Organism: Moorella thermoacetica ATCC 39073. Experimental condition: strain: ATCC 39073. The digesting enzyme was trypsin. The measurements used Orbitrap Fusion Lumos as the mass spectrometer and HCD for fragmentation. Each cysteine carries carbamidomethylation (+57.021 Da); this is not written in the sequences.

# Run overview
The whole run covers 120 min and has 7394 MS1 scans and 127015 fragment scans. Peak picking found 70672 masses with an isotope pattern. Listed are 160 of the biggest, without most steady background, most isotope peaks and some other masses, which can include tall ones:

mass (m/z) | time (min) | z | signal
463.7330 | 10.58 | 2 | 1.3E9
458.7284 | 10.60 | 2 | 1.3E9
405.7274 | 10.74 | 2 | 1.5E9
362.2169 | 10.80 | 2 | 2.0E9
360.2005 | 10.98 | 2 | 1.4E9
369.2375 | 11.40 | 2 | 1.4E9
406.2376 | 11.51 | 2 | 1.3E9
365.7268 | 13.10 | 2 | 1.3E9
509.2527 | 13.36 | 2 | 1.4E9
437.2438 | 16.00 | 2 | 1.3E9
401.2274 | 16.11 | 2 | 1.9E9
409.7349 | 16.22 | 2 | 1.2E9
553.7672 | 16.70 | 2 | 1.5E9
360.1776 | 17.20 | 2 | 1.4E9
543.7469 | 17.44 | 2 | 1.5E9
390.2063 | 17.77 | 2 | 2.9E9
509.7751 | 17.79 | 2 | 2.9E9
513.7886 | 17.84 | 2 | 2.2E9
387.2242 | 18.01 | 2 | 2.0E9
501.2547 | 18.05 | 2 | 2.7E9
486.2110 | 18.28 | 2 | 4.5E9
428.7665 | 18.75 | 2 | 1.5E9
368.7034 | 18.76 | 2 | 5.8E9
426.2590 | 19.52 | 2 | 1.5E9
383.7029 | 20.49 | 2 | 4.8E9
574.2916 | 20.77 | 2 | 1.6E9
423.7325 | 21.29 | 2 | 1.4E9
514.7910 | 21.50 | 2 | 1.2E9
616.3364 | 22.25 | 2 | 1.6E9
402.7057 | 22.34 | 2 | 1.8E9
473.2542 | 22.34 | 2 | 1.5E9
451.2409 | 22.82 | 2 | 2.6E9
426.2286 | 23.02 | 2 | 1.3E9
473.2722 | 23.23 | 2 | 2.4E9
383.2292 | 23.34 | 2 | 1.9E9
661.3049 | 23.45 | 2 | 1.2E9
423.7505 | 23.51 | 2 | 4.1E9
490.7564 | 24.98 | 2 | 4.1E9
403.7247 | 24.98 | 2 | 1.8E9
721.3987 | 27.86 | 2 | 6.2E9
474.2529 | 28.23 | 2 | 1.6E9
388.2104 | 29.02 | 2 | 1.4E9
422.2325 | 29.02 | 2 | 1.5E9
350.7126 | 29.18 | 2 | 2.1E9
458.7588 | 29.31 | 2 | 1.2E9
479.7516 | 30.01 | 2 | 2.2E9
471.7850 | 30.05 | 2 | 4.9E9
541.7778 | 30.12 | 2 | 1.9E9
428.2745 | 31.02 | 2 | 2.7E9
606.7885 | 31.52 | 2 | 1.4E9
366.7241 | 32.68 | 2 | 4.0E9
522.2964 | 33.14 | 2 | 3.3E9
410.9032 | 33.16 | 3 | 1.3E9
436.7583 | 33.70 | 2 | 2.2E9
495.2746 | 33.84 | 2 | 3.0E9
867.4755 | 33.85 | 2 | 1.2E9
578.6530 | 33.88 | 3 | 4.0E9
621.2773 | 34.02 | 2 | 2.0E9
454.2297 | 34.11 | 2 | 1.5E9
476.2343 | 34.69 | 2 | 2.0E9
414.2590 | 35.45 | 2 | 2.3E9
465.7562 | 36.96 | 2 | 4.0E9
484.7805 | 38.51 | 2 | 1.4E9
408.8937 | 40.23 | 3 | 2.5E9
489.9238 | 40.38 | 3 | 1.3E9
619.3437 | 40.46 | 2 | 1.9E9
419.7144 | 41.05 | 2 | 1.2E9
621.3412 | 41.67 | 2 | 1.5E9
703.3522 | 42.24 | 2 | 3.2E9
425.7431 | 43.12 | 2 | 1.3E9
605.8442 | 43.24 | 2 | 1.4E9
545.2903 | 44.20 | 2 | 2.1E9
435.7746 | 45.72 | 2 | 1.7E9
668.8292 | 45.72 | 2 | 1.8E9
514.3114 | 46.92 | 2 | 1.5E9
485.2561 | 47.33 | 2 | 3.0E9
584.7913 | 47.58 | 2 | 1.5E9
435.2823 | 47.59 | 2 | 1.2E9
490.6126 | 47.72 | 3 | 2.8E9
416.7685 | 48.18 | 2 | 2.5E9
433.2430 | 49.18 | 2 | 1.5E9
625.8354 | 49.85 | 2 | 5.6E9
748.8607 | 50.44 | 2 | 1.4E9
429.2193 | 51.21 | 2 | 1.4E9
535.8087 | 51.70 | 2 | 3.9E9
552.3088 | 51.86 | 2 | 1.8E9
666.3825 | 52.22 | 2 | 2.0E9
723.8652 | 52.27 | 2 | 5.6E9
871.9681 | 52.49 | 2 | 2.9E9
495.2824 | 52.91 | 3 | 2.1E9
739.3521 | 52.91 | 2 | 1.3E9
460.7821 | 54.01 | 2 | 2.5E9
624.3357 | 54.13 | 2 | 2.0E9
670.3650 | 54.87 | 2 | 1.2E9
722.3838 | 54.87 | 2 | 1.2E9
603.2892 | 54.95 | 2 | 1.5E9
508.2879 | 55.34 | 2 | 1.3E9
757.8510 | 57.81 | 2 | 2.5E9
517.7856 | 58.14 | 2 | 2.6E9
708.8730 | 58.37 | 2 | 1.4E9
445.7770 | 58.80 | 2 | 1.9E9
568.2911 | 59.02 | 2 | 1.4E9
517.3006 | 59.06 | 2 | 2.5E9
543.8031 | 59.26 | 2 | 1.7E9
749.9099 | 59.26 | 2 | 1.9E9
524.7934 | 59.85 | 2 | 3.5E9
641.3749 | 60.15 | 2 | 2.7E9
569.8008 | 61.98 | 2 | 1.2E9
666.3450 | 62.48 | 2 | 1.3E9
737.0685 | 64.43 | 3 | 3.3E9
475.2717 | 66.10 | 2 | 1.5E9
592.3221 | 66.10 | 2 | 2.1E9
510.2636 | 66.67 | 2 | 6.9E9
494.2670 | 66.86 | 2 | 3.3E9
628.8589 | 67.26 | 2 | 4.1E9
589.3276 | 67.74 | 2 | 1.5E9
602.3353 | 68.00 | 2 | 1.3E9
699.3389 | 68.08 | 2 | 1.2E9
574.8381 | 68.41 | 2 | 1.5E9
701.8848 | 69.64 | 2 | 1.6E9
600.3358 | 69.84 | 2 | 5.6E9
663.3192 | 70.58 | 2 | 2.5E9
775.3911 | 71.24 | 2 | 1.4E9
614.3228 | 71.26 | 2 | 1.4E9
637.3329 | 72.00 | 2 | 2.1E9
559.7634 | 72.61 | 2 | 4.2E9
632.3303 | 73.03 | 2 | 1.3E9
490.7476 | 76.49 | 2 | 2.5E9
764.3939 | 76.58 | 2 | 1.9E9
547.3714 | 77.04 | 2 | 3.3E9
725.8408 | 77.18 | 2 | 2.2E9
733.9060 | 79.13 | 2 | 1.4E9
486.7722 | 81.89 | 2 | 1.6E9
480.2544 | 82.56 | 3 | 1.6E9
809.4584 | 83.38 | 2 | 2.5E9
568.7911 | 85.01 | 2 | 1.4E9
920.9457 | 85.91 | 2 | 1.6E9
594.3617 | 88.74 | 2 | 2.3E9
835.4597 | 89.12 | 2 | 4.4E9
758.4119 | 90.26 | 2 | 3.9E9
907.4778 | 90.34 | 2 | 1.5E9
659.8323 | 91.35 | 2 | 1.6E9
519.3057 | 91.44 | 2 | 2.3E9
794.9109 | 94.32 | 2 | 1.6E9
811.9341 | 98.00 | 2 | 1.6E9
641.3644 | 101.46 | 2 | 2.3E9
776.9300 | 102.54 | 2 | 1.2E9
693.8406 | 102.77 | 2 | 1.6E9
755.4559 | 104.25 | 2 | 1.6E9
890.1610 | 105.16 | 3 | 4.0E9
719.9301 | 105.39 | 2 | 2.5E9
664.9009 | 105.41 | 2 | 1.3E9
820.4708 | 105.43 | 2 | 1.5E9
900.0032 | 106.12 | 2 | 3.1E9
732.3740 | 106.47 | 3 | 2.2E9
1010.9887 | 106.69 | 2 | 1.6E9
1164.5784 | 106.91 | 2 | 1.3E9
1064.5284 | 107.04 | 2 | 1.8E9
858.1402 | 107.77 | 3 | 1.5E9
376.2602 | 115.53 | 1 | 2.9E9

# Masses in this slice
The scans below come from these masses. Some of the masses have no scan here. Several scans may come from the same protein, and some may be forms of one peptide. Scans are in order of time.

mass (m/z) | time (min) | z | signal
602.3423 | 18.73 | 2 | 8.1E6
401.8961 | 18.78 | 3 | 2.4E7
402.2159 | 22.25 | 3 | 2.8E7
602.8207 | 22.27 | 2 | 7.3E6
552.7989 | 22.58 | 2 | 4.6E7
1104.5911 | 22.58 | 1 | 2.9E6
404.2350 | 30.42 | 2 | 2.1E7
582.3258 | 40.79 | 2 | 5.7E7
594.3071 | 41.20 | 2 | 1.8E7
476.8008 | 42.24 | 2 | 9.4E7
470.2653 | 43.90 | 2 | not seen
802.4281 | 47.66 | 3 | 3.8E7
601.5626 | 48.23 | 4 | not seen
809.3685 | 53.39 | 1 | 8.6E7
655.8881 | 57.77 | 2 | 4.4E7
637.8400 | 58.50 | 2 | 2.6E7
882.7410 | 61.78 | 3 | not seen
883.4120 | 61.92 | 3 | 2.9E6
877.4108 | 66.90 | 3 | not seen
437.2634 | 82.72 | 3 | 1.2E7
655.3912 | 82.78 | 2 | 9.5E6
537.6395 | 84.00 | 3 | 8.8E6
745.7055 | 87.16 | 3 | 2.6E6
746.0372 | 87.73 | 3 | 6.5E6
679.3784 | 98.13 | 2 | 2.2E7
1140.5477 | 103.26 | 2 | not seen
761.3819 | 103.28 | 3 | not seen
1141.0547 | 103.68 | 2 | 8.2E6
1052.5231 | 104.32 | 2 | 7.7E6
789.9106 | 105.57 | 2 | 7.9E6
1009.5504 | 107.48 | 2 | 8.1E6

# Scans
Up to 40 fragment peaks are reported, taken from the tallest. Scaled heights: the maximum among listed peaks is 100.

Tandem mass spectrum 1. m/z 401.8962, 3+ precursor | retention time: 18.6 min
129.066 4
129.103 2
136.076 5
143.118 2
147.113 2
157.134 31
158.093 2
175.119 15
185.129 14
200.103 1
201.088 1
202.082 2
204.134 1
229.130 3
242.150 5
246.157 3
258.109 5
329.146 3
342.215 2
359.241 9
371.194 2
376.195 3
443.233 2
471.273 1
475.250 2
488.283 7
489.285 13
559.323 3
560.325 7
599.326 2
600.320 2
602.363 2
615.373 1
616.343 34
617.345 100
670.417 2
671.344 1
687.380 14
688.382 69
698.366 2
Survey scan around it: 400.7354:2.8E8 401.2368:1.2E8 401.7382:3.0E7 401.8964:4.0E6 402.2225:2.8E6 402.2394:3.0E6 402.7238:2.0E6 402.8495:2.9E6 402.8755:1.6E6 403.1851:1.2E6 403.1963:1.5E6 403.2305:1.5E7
Peaks accounted for:
147.113: y1 +K
670.417: y6
129.103: y1-H2O
143.118: a2
Leading candidate: VAPEHPVLVDK
Assignment confidence: 60%
Close rivals: DLTRGGLATTAK - 10%
Apparently also in the isolation window: LAGAEIAR (2+, m/z 400.74): y1 175.119, b2 185.129, b3 242.150, y2 246.157, y3 359.241, y4 488.283, y5 559.323, y6 616.343, y7 687.380

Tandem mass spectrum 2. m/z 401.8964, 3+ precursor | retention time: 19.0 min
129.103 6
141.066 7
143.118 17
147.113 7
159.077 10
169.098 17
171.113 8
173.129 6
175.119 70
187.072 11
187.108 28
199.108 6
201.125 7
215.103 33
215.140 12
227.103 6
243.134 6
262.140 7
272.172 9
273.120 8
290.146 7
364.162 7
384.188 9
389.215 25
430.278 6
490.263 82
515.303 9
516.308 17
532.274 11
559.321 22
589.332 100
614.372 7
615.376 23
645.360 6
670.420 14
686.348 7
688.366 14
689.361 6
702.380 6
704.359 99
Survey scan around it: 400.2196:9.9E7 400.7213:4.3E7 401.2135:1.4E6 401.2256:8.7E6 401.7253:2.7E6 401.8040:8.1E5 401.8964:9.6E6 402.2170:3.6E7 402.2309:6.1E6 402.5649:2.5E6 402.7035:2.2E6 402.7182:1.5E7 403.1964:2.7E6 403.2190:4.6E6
Peaks accounted for:
147.113: y1 +K
262.140: y2 +D
670.420: y6
171.113: b2 +VA
129.103: y1-H2O
143.118: a2
Leading candidate: VAPEHPVLVDK
Assignment confidence: 90%
Close rivals: none
Apparently also in the isolation window: VDVTVDR (2+, m/z 402.22): y1 175.119, b2 215.103, y2 290.146, y3 389.215, y4 490.263, y5 589.332, y6 704.359

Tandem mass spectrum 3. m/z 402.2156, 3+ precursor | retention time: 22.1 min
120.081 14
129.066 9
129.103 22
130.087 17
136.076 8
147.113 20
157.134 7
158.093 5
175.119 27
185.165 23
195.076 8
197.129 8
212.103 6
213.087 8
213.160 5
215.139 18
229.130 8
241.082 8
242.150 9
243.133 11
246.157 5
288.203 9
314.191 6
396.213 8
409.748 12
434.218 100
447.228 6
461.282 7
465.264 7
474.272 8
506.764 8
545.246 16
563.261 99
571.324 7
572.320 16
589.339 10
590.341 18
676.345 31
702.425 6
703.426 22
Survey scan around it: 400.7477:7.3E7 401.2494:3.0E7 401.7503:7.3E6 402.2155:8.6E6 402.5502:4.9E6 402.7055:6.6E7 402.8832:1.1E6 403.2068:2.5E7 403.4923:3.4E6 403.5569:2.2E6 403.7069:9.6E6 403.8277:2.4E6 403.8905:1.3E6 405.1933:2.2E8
Peaks accounted for:
147.113: y1 +K
409.748: y7²⁺
474.272: y8²⁺ +E
129.103: y1-H2O
130.087: y1-NH3
465.264: y8-H2O²⁺
241.082: b2-NH3
447.228: b8-H2O²⁺
396.213: p-H2O³⁺
120.081: imm(F)
Leading candidate: QEEGIRPTFK
Assignment confidence: 90%
Close rivals: none

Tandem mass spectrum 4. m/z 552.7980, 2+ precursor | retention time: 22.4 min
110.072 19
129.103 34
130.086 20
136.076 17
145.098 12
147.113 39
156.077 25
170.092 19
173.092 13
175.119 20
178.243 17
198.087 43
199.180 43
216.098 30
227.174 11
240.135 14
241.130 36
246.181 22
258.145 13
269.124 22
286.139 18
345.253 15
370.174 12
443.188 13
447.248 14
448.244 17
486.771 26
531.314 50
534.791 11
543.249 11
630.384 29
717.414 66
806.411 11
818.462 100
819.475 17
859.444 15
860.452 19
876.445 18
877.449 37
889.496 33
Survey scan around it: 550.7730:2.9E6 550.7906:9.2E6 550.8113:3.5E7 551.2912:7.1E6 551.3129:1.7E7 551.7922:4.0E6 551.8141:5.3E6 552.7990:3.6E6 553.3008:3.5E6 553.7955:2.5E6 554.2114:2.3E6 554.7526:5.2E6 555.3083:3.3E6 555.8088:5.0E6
Peaks accounted for:
147.113: y1 +K
246.181: y2 +V
345.253: y3 +V
531.314: y5 +GE
630.384: y6 +V
717.414: y7 +S
818.462: y8 +T
889.496: y9 +A
216.098: b3 +GGT
129.103: y1-H2O
130.086: y1-NH3
486.771: y10-H2O²⁺
198.087: b3-H2O
269.124: b4-H2O
370.174: b5-H2O
145.098: int TA-CO
173.092: int TA
286.139: int VGE
Leading candidate: GGTATSVGEVVK
Assignment confidence: 99%
Close rivals: none

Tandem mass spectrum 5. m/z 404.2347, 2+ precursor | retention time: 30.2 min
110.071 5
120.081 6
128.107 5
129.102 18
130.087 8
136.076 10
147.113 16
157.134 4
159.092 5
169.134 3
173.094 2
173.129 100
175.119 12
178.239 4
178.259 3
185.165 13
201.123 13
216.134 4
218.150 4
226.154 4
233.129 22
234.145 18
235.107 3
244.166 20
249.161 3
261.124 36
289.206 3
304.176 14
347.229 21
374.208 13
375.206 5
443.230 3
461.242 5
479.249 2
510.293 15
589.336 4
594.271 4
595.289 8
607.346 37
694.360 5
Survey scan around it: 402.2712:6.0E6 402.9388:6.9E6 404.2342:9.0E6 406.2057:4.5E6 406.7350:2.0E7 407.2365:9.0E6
Peaks accounted for:
147.113: y1 +K
234.145: y2 +S
347.229: y3 +L
510.293: y4 +Y
607.346: y5 +P
304.176: y5²⁺
201.123: b2 +TV
461.242: b4 +PY
129.102: y1-H2O
130.087: y1-NH3
216.134: y2-H2O
589.336: y5-H2O
443.230: b4-H2O
173.129: a2
233.129: int PY-CO
261.124: int PY
374.208: int PYL
136.076: imm(Y)
Leading candidate: TVPYLSK
Assignment confidence: 95%
Close rivals: none

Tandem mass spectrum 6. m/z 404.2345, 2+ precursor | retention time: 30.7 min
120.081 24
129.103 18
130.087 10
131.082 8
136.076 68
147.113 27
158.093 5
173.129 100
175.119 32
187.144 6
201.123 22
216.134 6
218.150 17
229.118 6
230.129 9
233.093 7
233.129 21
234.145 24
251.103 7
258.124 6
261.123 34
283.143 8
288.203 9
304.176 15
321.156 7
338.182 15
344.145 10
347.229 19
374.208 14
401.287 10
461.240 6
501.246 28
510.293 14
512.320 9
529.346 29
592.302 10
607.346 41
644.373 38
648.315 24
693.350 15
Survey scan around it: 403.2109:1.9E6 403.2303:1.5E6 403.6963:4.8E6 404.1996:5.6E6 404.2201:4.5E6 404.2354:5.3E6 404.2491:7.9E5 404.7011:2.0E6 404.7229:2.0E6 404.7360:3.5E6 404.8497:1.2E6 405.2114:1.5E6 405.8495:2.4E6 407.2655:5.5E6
The same precursor as scan 5 and at about the same time. Shared peaks include scan 5's b2, b4, y1, y2, y3, y4, y5 and y5²⁺.
Peaks accounted for:
147.113: y1 +K
234.145: y2 +S
347.229: y3 +L
510.293: y4 +Y
607.346: y5 +P
304.176: y5²⁺
201.123: b2 +TV
461.240: b4 +PY
129.103: y1-H2O
130.087: y1-NH3
216.134: y2-H2O
173.129: a2
233.129: int PY-CO
261.123: int PY
374.208: int PYL
136.076: imm(Y)
Leading candidate: TVPYLSK
Assignment confidence: 95%
Close rivals: none

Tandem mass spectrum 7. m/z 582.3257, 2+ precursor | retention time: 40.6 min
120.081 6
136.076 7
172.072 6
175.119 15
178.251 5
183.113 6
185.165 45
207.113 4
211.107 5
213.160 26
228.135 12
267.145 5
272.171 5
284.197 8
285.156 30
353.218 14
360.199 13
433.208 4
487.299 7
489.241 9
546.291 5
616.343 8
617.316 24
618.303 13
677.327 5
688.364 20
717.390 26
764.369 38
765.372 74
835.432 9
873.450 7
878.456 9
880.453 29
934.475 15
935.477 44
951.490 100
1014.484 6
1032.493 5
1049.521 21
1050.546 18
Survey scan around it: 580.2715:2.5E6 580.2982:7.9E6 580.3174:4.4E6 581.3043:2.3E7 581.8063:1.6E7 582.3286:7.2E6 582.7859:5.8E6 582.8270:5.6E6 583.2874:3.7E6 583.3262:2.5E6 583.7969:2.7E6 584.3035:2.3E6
Peaks accounted for:
175.119: y1 +R
487.299: y4 +QLA
616.343: y5 +E
717.390: y6 +T
880.453: y7 +Y
951.490: y8 +A
213.160: b2 +IV
284.197: b3 +A
185.165: a2
136.076: imm(Y)
Leading candidate: IVAYTEQLAR
Assignment confidence: 99%
Close rivals: none
Apparently also in the isolation window: INGIFQEGQR (2+, m/z 581.31): b2 228.135, b3 285.156, y3 360.199, y4 489.241, y6 764.369, y8 934.475

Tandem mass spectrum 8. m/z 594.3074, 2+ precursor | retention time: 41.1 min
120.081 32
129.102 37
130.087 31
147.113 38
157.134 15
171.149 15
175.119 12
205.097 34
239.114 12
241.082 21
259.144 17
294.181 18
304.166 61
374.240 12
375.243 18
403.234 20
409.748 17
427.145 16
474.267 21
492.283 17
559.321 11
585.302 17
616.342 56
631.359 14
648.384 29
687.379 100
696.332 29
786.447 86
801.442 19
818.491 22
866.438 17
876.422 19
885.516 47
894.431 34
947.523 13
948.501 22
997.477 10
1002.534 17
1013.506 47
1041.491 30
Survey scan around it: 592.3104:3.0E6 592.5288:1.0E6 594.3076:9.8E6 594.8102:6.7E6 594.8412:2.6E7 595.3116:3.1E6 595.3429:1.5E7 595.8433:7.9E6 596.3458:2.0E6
Against scan 3, the neutral mass is about 17.02 Da lighter. Shared peaks include scan 3's y1, y7²⁺ and y8²⁺.
Peaks accounted for:
147.113: y1 +K
294.181: y2 +F
492.283: y4 +PT
648.384: y5 +R
818.491: y7 +GI
409.748: y7²⁺
947.523: y8 +E
474.267: y8²⁺
241.082: b2 +(-17.03)-QE
427.145: b4 +EG
696.332: b6 +IR
894.431: b8 +PT
1041.491: b9 +F
129.102: y1-H2O
130.087: y1-NH3
631.359: y5-NH3
876.422: b8-H2O
866.438: a8
1013.506: a9
585.302: p-H2O²⁺
120.081: imm(F)
Leading candidate: (-17.03)-QEEGIRPTFK
Assignment confidence: 99%
Close rivals: none
Apparently also in the isolation window: FGVVVAGGQGAVK (2+, m/z 594.84): b2 205.097, b3 304.166, y4 374.240, b4 403.234, y6 559.321, y7 616.342, b8 687.379, y9 786.447, y10 885.516

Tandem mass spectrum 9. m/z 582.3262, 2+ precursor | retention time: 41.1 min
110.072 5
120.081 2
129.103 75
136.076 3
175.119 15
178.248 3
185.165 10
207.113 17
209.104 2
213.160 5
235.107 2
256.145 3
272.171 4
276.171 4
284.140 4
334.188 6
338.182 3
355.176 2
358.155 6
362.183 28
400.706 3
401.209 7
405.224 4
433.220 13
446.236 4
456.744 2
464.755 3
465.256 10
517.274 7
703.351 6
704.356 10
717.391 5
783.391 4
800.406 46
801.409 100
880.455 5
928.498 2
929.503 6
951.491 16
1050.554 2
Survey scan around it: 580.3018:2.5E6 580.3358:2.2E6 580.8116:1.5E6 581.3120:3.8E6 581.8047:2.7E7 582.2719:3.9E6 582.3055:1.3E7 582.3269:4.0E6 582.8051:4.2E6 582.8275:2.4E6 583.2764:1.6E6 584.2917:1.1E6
Same precursor as scan 7. Recurring here: that scan's b2, y1, y6, y7 and y8.
Peaks accounted for:
175.119: y1 +R
717.391: y6
880.455: y7 +Y
951.491: y8 +A
1050.554: y9 +V
213.160: b2 +IV
517.274: y9-NH3²⁺
185.165: a2
136.076: imm(Y)
Leading candidate: IVAYTEQLAR
Assignment confidence: 90%
Close rivals: none

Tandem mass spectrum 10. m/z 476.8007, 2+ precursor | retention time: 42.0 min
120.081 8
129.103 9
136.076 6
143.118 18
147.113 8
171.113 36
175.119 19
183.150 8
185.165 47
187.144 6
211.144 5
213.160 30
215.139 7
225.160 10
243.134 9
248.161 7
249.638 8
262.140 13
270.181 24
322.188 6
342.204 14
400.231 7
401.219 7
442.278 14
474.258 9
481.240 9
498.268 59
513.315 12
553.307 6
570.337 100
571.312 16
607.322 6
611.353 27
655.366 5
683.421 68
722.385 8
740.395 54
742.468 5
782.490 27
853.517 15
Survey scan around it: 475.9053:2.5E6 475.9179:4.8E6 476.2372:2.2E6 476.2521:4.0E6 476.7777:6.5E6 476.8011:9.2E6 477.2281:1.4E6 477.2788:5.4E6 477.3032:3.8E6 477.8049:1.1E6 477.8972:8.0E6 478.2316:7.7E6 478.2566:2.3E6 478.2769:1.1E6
Peaks accounted for:
175.119: y1 +R
442.278: y4 +GPI
513.315: y5 +A
570.337: y6 +G
683.421: y7 +L
782.490: y8 +V
171.113: b2 +VA
270.181: b3 +V
553.307: y6-NH3
143.118: a2
183.150: int PI-CO
211.144: int PI
Leading candidate: VAVLGAGPIR
Assignment confidence: 99%
Close rivals: none
Apparently also in the isolation window: VLELPPER (2+, m/z 476.78): b2 213.160, b3 342.204, y4 498.268, y5 611.353, y6 740.395

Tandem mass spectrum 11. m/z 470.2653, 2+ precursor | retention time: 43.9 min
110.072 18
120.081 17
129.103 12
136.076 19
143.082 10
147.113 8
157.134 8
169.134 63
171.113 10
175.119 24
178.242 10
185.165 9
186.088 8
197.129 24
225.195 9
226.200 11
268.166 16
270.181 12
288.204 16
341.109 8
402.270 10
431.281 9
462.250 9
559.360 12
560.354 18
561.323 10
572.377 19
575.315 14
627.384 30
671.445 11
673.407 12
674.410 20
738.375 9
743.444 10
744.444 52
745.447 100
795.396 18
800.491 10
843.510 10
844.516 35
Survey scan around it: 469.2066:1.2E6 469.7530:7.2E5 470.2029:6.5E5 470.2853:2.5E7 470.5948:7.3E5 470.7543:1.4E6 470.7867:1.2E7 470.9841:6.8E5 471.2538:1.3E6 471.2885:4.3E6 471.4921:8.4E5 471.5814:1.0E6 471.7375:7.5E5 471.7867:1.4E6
Peaks accounted for:
175.119: y1 +R
575.315: y5
171.113: b2 +GL
268.166: b3 +P
Leading candidate: GLPPADITR
Assignment confidence: 55%
Close rivals: none

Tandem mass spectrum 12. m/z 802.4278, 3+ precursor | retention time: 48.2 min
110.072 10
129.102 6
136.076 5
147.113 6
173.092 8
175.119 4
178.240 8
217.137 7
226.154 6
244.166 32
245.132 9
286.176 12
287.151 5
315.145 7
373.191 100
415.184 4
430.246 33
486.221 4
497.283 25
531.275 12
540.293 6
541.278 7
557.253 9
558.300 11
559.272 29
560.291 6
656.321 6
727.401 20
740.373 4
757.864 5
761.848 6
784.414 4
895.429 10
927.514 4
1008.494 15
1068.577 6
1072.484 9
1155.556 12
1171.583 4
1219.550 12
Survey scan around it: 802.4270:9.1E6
Peaks accounted for:
147.113: y1 +K
727.401: y7
927.514: y9 +SL
895.429: b10
1171.583: b12 +IY
129.102: y1-H2O
110.072: imm(H)
136.076: imm(Y)
Leading candidate: AGVHSGDSIAIYPAHSLPPGVTEK with an M+2 precursor
Assignment confidence: 80%
Close rivals: none

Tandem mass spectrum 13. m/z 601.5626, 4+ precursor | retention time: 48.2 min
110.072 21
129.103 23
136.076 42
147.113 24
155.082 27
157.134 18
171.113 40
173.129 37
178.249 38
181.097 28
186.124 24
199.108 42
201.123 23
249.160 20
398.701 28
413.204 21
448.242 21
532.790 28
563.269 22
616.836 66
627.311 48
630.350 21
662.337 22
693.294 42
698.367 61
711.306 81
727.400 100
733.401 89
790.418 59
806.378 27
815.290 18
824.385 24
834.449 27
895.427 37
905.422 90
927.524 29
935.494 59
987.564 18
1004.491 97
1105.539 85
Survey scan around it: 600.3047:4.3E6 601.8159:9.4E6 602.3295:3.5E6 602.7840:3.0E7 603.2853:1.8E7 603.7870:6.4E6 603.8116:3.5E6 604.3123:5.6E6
Peaks accounted for:
147.113: y1 +K
630.350: y6
727.400: y7 +P
927.524: y9 +SL
532.790: y10²⁺ +H
616.836: y12²⁺ +PA
698.367: y13²⁺ +Y
711.306: b8
824.385: b9 +I
895.427: b10 +A
129.103: y1-H2O
693.294: b8-H2O
806.378: b9-H2O
155.082: int PG
173.129: int SI-CO
201.123: int SI
110.072: imm(H)
136.076: imm(Y)
Leading candidate: AGVHSGDSIAIYPAHSLPPGVTEK
Assignment confidence: 90%
Close rivals: none

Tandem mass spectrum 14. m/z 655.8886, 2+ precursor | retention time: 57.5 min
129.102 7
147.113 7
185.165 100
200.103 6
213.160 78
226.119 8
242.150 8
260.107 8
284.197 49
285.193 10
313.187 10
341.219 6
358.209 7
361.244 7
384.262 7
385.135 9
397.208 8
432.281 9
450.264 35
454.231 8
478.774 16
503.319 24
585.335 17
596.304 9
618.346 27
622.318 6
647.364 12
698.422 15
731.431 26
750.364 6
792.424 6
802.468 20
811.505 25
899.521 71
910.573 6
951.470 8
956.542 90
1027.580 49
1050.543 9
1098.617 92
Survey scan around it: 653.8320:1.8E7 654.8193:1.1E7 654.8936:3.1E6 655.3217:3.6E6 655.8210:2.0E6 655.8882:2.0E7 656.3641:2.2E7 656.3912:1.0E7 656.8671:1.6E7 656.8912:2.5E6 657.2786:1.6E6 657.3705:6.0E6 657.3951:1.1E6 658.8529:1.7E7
Peaks accounted for:
147.113: y1 +K
361.244: y3 +TL
432.281: y4 +A
503.319: y5 +A
618.346: y6 +D
731.431: y7 +L
802.468: y8 +A
899.521: y9 +P
450.264: y9²⁺
956.542: y10 +G
478.774: y10²⁺
1027.580: y11 +A
1098.617: y12 +A
213.160: b2 +LV
284.197: b3 +A
129.102: y1-H2O
185.165: a2
200.103: int AAG
226.119: int AGP
242.150: int VAA
397.208: int PALD
Leading candidate: LVAAGPALDAATLK
Assignment confidence: 99%
Close rivals: none
Apparently also in the isolation window: QSDAVLLGAVGGPK (2+, m/z 656.37): y4 358.209, y7 585.335, y8 698.422, y9 811.505, y10 910.573

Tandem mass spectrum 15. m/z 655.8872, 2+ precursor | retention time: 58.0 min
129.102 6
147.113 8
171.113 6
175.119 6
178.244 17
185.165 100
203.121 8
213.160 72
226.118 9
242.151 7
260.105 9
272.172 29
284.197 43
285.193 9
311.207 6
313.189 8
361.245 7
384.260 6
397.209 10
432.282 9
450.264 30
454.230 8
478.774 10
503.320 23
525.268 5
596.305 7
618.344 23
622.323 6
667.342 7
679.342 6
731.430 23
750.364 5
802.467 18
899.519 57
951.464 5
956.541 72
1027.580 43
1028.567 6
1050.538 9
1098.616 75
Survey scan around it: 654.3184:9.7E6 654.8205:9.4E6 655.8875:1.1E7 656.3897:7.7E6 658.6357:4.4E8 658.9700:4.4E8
Same precursor as scan 14 and at about the same time. The peaks in common include that scan's y7, y8, y9, y9²⁺, y10, y10²⁺, y11 and y12.
Peaks accounted for:
147.113: y1 +K
361.245: y3 +TL
432.282: y4 +A
503.320: y5 +A
618.344: y6 +D
731.430: y7 +L
802.467: y8 +A
899.519: y9 +P
450.264: y9²⁺
956.541: y10 +G
478.774: y10²⁺
1027.580: y11 +A
1098.616: y12 +A
213.160: b2 +LV
284.197: b3 +A
129.102: y1-H2O
185.165: a2
171.113: int VA
226.118: int AGP
242.151: int VAA
397.209: int PALD
Leading candidate: LVAAGPALDAATLK
Assignment confidence: 99%
Close rivals: none

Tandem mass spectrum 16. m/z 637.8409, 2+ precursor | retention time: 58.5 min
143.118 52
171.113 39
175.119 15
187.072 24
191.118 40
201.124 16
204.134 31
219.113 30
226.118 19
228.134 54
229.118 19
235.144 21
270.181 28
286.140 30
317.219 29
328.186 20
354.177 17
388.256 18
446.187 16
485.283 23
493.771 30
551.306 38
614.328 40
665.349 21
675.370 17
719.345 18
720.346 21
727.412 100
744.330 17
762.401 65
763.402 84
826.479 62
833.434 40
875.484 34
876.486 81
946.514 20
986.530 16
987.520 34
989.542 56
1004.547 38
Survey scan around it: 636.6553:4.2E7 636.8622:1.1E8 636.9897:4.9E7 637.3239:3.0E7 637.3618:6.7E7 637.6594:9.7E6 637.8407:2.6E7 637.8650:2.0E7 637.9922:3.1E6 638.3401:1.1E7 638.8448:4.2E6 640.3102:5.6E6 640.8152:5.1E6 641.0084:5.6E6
Peaks accounted for:
175.119: y1 +R
485.283: y4 +VNP
614.328: y5 +E
727.412: y6 +L
826.479: y7 +V
989.542: y8 +Y
187.072: b2 +GE
286.140: b3 +V
Leading candidate: GEVYVLEVNPR
Assignment confidence: 99%
Close rivals: none
Apparently also in the isolation window: GLVQISDTAALGK (2+, m/z 636.86): b2 171.113, y2 204.134, b3 270.181, y3 317.219, y4 388.256, y7 675.370, y8 762.401, y9 875.484

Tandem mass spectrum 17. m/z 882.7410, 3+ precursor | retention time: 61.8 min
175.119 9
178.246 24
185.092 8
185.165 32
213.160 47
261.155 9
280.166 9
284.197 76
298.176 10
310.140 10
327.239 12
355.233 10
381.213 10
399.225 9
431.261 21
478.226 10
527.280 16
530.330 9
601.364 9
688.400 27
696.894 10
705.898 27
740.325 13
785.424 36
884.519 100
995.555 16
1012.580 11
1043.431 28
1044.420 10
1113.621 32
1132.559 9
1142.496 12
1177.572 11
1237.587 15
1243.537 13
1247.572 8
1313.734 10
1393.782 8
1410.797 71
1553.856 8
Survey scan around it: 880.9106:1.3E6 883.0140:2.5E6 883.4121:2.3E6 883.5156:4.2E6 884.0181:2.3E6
Peaks accounted for:
175.119: y1 +R
478.226: y4 +TSD
740.325: y6 +FD
1043.431: y9 +STD
1142.496: y10 +V
1243.537: y11 +T
1177.572: b11
Leading candidate: AGVHPIM(+15.99)INNNPETVSTDFDTSDR
Assignment confidence: 90%
Close rivals: none

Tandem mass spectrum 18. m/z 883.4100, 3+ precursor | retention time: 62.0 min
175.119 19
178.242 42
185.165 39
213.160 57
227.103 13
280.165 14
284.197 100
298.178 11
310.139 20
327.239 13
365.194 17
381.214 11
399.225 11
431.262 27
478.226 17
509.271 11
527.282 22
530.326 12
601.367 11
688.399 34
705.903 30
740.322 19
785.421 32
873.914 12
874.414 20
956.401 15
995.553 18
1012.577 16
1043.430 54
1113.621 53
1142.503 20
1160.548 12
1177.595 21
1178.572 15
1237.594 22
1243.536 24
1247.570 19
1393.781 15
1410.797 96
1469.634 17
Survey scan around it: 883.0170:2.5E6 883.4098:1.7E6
Peaks accounted for:
175.119: y1 +R
478.226: y4 +TSD
740.322: y6 +FD
956.401: y8 +TD
1043.430: y9 +S
1142.503: y10 +V
1243.536: y11 +T
1469.634: y13 +PE
365.194: b4
1177.595: b11
1160.548: b11-NH3
Leading candidate: AGVHPIM(+15.99)INNNPETVSTDFDTSDR with an M+2 precursor
Assignment confidence: 80%
Close rivals: none

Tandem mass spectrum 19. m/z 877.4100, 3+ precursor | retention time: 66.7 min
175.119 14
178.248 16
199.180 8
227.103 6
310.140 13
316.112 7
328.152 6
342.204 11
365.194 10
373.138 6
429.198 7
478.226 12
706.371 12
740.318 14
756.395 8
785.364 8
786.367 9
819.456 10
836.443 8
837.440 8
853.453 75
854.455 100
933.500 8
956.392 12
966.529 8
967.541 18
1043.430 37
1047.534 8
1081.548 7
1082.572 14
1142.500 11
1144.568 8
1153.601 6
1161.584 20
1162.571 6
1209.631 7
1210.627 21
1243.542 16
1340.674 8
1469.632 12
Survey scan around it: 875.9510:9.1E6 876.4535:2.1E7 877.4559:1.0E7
Relative to scan 17, this peptide measures about 15.99 Da lighter. Shared peaks include scan 17's y1, y4, y6, y9, y10 and y11. Moved by the same mass: that scan's b11 to 1161.584.
Peaks accounted for:
175.119: y1 +R
478.226: y4 +TSD
740.318: y6 +FD
956.392: y8 +TD
1043.430: y9 +S
1142.500: y10 +V
1243.542: y11 +T
1469.632: y13 +PE
365.194: b4
706.371: b7 +PIM
819.456: b8 +I
933.500: b9 +N
1047.534: b10 +N
1161.584: b11 +N
1144.568: b11-NH3
310.140: int PET-H2O
328.152: int PET
Leading candidate: AGVHPIMINNNPETVSTDFDTSDR
Assignment confidence: 99%
Close rivals: none
Apparently also in the isolation window: LLDAEGADIPPGAGGLER (2+, m/z 875.95): b3 342.204, y8 756.395, b8 785.364, y9 853.453, y13 1209.631

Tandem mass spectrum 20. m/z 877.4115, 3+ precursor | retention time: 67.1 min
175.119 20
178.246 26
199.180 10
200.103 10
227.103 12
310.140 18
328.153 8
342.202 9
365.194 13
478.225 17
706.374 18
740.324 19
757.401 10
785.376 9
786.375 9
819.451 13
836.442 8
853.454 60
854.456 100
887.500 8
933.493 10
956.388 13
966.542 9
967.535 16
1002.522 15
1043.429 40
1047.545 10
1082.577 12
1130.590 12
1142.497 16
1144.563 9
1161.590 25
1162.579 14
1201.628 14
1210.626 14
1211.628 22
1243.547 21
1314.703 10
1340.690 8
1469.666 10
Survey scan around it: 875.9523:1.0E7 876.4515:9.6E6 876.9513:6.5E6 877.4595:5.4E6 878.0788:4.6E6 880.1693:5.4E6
The same precursor as scan 19 and at about the same time. Recurring here: that scan's b11, y1, y4, y6, y8, y9, y10 and y11.
Peaks accounted for:
175.119: y1 +R
478.225: y4 +TSD
740.324: y6 +FD
956.388: y8 +TD
1043.429: y9 +S
1142.497: y10 +V
1243.547: y11 +T
1469.666: y13 +PE
365.194: b4
706.374: b7 +PIM
819.451: b8 +I
933.493: b9 +N
1047.545: b10 +N
1161.590: b11 +N
1144.563: b11-NH3
310.140: int PET-H2O
328.153: int PET
Leading candidate: AGVHPIMINNNPETVSTDFDTSDR
Assignment confidence: 99%
Close rivals: none

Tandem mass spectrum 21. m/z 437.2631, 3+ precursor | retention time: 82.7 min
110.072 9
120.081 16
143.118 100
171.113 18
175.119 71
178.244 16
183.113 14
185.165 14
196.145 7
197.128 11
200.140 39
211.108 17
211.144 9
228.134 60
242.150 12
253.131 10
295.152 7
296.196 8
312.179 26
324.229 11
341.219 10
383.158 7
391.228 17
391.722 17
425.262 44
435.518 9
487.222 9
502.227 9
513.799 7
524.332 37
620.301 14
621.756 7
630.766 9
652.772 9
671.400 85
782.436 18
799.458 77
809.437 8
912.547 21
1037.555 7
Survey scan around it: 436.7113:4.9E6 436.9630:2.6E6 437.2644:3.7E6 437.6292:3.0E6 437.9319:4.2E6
Peaks accounted for:
175.119: y1 +R
312.179: y2 +H
425.262: y3 +I
524.332: y4 +V
671.400: y5 +F
799.458: y6 +Q
912.547: y7 +I
513.799: y8²⁺ +N
171.113: b2 +GL
295.152: y2-NH3
782.436: y6-NH3
391.722: y6-NH3²⁺
143.118: a2
200.140: int LN-CO
228.134: int LN
242.150: int IQ
341.219: int LLN
110.072: imm(H)
120.081: imm(F)
Leading candidate: GLLNIQFVIHR
Assignment confidence: 99%
Close rivals: none

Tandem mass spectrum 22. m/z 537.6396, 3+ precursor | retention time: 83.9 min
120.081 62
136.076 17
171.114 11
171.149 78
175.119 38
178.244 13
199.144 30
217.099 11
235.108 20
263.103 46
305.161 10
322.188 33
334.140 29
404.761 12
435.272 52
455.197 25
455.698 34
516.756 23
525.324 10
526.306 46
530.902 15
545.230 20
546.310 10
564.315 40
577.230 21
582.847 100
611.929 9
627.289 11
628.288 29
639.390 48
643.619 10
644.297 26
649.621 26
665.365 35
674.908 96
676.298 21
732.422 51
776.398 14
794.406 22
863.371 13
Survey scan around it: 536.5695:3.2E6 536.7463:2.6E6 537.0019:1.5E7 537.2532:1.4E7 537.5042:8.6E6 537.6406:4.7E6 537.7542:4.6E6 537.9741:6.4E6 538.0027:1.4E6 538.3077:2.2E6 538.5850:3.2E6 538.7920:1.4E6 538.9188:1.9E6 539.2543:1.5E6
Peaks accounted for:
175.119: y1 +R
525.324: y4 +PRP
404.761: y7²⁺ +LGI
526.306: y9²⁺ +NE
582.847: y10²⁺ +L
639.390: y11²⁺ +L
674.908: y12²⁺ +A
732.422: y13²⁺ +D
263.103: b2 +FD
334.140: b3 +A
235.108: a2
171.114: int LG
120.081: imm(F)
Leading candidate: FDALLNELGIPRPR
Assignment confidence: 99%
Close rivals: none

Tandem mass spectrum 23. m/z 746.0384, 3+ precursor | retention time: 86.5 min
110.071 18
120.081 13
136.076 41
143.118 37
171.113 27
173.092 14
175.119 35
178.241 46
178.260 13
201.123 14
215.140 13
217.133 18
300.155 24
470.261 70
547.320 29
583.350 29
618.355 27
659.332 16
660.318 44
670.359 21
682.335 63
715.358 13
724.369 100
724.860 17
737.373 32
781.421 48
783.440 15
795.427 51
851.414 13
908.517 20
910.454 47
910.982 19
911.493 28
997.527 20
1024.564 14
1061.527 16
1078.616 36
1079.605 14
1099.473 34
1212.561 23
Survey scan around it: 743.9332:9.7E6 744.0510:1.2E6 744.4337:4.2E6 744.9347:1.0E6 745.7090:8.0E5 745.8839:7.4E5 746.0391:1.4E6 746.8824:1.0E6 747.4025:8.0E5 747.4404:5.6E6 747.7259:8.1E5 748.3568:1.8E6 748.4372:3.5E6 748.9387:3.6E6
Peaks accounted for:
175.119: y1 +R
547.320: y5
618.355: y6 +A
781.421: y7 +Y
1099.473: b10
1212.561: b11 +L
724.369: p-CH4SO³⁺
300.155: int GEL
110.071: imm(H)
136.076: imm(Y)
Leading candidate: AM(+15.99)EIVHSEGELLEYATTAVR with an M+1 precursor
Assignment confidence: 90%
Close rivals: none

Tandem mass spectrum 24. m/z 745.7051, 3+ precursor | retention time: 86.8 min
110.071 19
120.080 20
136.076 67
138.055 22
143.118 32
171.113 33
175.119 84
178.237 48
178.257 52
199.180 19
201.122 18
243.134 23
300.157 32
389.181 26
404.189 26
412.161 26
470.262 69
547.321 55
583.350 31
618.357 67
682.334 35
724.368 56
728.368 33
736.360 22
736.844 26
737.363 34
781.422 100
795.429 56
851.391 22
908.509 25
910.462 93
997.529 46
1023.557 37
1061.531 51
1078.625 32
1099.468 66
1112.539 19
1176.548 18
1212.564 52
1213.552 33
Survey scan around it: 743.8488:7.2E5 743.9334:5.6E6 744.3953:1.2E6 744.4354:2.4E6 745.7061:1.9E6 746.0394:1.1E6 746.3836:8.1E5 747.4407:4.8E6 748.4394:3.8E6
Peaks accounted for:
175.119: y1 +R
547.321: y5
618.357: y6 +A
781.422: y7 +Y
910.462: y8 +E
1023.557: y9 +L
1099.468: b10
1212.564: b11 +L
724.368: p-CH4SO³⁺
300.157: int GEL
110.071: imm(H)
136.076: imm(Y)
Leading candidate: AM(+15.99)EIVHSEGELLEYATTAVR
Assignment confidence: 90%
Close rivals: none

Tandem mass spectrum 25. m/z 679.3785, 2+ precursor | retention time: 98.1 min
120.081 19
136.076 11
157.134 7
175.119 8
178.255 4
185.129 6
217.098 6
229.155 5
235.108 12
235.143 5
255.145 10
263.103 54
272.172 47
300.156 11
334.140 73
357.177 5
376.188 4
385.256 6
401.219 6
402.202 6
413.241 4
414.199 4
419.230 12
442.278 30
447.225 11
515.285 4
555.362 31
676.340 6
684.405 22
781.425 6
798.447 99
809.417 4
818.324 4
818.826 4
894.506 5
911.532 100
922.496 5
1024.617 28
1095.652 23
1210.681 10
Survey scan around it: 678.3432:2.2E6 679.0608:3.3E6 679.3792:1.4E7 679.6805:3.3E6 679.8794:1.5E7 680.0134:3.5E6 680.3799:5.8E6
Relative to scan 22, the neutral mass is about 253.15 Da lighter. The peaks in common include that scan's b2, b3 and y1. Moved by the same mass: scan 22's y4 to 272.172 (y2 here).
Peaks accounted for:
175.119: y1 +R
272.172: y2 +P
385.256: y3 +I
442.278: y4 +G
555.362: y5 +L
684.405: y6 +E
798.447: y7 +N
911.532: y8 +L
1024.617: y9 +L
1095.652: y10 +A
1210.681: y11 +D
263.103: b2 +FD
334.140: b3 +A
447.225: b4 +L
255.145: y2-NH3
781.425: y7-NH3
894.506: y8-NH3
235.108: a2
419.230: a4
157.134: int AL-CO
185.129: int AL
300.156: int DAL
357.177: int LNE
413.241: int DALL
414.199: int NELG
120.081: imm(F)
Leading candidate: FDALLNELGIPR
Assignment confidence: 99%
Close rivals: none

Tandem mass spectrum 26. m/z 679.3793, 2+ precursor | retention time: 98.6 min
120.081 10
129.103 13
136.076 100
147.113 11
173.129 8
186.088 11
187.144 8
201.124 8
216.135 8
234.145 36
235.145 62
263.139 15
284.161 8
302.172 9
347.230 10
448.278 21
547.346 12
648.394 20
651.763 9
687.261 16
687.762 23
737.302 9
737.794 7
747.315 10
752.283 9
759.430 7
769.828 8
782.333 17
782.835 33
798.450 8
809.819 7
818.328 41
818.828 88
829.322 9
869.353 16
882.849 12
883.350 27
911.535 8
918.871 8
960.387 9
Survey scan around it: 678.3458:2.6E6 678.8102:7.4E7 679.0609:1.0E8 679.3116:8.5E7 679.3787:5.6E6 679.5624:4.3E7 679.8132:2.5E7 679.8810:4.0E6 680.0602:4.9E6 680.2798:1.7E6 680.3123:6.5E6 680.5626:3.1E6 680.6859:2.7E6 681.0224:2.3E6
Peaks accounted for:
798.450: y7
911.535: y8 +L
120.081: imm(F)
Leading candidate: FDALLNELGIPR
Assignment confidence: 60%
Close rivals: none

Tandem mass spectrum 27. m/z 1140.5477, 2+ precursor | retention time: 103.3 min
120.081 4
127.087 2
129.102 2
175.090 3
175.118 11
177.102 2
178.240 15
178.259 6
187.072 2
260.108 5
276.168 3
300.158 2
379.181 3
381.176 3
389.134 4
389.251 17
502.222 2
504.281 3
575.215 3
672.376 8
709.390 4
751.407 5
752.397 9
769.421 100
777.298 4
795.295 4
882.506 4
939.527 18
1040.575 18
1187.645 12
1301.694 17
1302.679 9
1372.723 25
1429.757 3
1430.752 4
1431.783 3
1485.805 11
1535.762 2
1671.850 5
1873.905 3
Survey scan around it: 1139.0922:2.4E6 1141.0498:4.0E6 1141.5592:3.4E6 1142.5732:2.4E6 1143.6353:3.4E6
Peaks accounted for:
175.118: y1 +R
276.168: y2 +T
389.251: y3 +I
504.281: y4 +D
672.376: y6 +PA
769.421: y7 +P
882.506: y8 +L
939.527: y9 +G
1040.575: y10 +T
1187.645: y11 +F
1301.694: y12 +N
1372.723: y13 +A
1485.805: y14 +I
1671.850: y16 +GE
1873.905: y18 +SD
260.108: b3 +AMG
795.295: b8
751.407: y7-H2O
752.397: y7-NH3
777.298: b8-H2O
175.090: a2
187.072: int GE
300.158: int GEI
381.176: int PPAD
120.081: imm(F)
Leading candidate: AMGFSDGEIANFTGLPPADITR
Assignment confidence: 99%
Close rivals: none

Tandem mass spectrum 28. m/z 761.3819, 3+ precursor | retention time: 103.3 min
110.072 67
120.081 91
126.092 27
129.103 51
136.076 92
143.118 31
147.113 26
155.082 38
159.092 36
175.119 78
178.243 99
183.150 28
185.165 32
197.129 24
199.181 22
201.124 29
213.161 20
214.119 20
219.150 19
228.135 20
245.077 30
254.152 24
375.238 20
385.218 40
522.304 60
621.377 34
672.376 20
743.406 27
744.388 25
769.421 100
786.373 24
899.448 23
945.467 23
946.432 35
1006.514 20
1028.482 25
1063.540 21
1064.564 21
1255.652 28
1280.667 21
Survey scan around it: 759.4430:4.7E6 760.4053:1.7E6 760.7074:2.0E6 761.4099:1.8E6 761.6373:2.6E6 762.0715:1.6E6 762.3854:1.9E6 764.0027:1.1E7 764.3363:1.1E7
Peaks accounted for:
175.119: y1 +R
672.376: y6
769.421: y7 +P
385.218: y7²⁺
743.406: y14²⁺
120.081: imm(F)
Leading candidate: AMGFSDGEIANFTGLPPADITR with an M+2 precursor
Assignment confidence: 60%
Close rivals: none

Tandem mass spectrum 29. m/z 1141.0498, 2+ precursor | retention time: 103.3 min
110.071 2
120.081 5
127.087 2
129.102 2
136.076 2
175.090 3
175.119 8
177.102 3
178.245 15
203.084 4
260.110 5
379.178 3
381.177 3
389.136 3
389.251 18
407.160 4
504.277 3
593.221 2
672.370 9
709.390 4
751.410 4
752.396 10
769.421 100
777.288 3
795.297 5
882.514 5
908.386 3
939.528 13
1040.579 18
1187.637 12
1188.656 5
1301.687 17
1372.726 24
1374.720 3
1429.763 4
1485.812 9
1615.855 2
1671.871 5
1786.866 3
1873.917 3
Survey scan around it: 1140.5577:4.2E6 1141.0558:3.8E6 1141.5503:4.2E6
Peaks accounted for:
175.119: y1 +R
389.251: y3 +IT
504.277: y4 +D
672.370: y6 +PA
769.421: y7 +P
882.514: y8 +L
939.528: y9 +G
1040.579: y10 +T
1187.637: y11 +F
1301.687: y12 +N
1372.726: y13 +A
1485.812: y14 +I
1671.871: y16 +GE
1873.917: y18 +SD
203.084: b2 +AM
260.110: b3 +G
795.297: b8
908.386: b9 +I
751.410: y7-H2O
752.396: y7-NH3
777.288: b8-H2O
175.090: a2
381.177: int PPAD
120.081: imm(F)
Leading candidate: AMGFSDGEIANFTGLPPADITR with an M+1 precursor
Assignment confidence: 99%
Close rivals: none

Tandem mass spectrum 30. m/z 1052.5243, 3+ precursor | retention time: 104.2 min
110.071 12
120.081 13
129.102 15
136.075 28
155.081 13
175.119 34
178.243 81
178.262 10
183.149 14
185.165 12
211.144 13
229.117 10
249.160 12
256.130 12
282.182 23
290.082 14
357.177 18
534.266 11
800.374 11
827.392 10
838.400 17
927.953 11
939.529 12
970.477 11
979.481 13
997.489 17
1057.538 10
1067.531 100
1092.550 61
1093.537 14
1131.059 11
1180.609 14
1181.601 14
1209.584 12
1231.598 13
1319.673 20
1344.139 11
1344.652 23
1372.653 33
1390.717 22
Peaks accounted for:
175.119: y1 +R
800.374: y6
970.477: y8 +GI
1067.531: y9 +P
534.266: y9²⁺
1180.609: y10 +I
249.160: a2
256.130: int PGT
110.071: imm(H)
136.075: imm(Y)
Leading candidate: YLPGTEVEVDAVSDGETVLIPGIMEHVER with an M+1 precursor
Assignment confidence: 60%
Close rivals: none

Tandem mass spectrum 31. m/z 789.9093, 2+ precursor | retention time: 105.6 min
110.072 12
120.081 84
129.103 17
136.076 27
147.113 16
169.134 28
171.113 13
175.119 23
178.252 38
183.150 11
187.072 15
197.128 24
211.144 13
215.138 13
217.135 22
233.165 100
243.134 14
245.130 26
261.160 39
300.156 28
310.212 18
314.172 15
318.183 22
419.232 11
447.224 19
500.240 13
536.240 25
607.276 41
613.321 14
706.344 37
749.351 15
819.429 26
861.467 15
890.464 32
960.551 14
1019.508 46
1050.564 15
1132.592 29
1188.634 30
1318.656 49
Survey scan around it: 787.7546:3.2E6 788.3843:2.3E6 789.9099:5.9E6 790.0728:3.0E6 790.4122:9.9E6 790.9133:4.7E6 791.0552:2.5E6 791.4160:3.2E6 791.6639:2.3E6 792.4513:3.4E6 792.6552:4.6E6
Peaks accounted for:
147.113: y1 +K
536.240: y4 +MEE
607.276: y5 +A
706.344: y6 +V
819.429: y7 +I
890.464: y8 +A
1019.508: y9 +E
1132.592: y10 +I
1318.656: y12 +GE
261.160: b2 +FL
318.183: b3 +G
447.224: b4 +E
129.103: y1-H2O
233.165: a2
419.232: a4
171.113: int LG
187.072: int GE
215.138: int EI-CO
243.134: int EI
300.156: int LGE
314.172: int IEA
120.081: imm(F)
Leading candidate: FLGEIEAIVAMEEK
Assignment confidence: 99%
Close rivals: none

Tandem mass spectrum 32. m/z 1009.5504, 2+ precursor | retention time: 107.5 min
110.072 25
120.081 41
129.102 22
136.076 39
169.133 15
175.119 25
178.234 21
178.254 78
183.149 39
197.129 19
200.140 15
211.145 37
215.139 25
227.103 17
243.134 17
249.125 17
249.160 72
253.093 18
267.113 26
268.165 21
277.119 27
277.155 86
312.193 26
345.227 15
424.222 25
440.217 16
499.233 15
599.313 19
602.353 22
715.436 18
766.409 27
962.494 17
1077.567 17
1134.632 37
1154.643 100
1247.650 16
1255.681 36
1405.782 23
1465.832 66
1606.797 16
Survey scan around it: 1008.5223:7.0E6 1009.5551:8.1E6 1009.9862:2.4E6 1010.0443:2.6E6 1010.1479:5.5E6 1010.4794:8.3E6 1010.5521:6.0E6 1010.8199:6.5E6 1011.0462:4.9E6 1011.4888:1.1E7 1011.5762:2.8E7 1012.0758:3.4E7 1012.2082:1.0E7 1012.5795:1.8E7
Peaks accounted for:
602.353: y5
715.436: y6 +L
1154.643: y10
1255.681: y11 +T
1465.832: y13 +PL
277.155: b2 +LY
424.222: b3 +F
129.102: y1-H2O
249.160: a2
183.149: int PL-CO
197.129: int LT-H2O
211.145: int PL
215.139: int LT
227.103: int EP
243.134: int LE
249.125: int FE-CO
277.119: int FE
312.193: int PLT
440.217: int PENV
120.081: imm(F)
136.076: imm(Y)
Leading candidate: LYFEPLTPENVLNVLEK
Assignment confidence: 90%
Close rivals: none

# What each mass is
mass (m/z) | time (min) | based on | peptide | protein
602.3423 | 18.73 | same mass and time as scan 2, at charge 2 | VAPEHPVLVDK | carB
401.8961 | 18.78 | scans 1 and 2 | VAPEHPVLVDK | carB
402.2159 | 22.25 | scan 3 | QEEGIRPTFK | carB
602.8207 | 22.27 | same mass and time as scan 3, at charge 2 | QEEGIRPTFK | carB
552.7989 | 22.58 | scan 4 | GGTATSVGEVVK | carB
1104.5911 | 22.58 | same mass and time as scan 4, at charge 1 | GGTATSVGEVVK | carB
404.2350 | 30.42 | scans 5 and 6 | TVPYLSK | carB
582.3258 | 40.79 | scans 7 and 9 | IVAYTEQLAR | carB
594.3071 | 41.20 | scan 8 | (-17.03)-QEEGIRPTFK | carB
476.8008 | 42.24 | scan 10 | VAVLGAGPIR | carB
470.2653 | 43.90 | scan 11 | GLPPADITR (uncertain) | carB, if the peptide is right
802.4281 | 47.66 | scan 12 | AGVHSGDSIAIYPAHSLPPGVTEK with an M+2 precursor (uncertain) | carB, if the peptide is right
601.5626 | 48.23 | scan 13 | AGVHSGDSIAIYPAHSLPPGVTEK | carB
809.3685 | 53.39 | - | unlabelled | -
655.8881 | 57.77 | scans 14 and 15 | LVAAGPALDAATLK | carB
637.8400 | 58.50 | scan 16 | GEVYVLEVNPR | carB
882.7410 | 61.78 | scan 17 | AGVHPIM(+15.99)INNNPETVSTDFDTSDR | carB
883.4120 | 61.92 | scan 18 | AGVHPIM(+15.99)INNNPETVSTDFDTSDR with an M+2 precursor (uncertain) | carB, if the peptide is right
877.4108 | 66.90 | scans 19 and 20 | AGVHPIMINNNPETVSTDFDTSDR | carB
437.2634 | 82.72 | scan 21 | GLLNIQFVIHR | carB
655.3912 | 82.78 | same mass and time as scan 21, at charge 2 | GLLNIQFVIHR | carB
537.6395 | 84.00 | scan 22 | FDALLNELGIPRPR | carB
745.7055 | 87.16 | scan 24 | AM(+15.99)EIVHSEGELLEYATTAVR | carB
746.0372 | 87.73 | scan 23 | AM(+15.99)EIVHSEGELLEYATTAVR with an M+1 precursor | carB
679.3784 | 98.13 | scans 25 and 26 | FDALLNELGIPR | carB
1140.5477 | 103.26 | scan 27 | AMGFSDGEIANFTGLPPADITR | carB
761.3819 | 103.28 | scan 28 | AMGFSDGEIANFTGLPPADITR with an M+2 precursor (uncertain) | carB, if the peptide is right
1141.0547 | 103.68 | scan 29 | AMGFSDGEIANFTGLPPADITR with an M+1 precursor | carB
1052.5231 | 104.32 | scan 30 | YLPGTEVEVDAVSDGETVLIPGIMEHVER with an M+1 precursor (uncertain) | carB, if the peptide is right
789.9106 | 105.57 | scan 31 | FLGEIEAIVAMEEK | carB
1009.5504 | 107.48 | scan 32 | LYFEPLTPENVLNVLEK | carB

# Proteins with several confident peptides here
- Scans 2, 3, 4, 5, 6, 7, 8, 9, 10, 13, 14, 15, 16, 17, 19, 20, 21, 22, 23, 24, 25, 27, 29, 31 and 32: 17 peptides of Carbamoyl phosphate synthase large chain (carB, Q2RK40). These scans cover residues 448-475, 479-500, 503-512, 546-555, 576-616, 662-687, 708-738, 768-801, 807-828 and 832-838 of its 1063 residues. Scans 1, 11, 12, 18, 26, 28 and 30 may belong here too.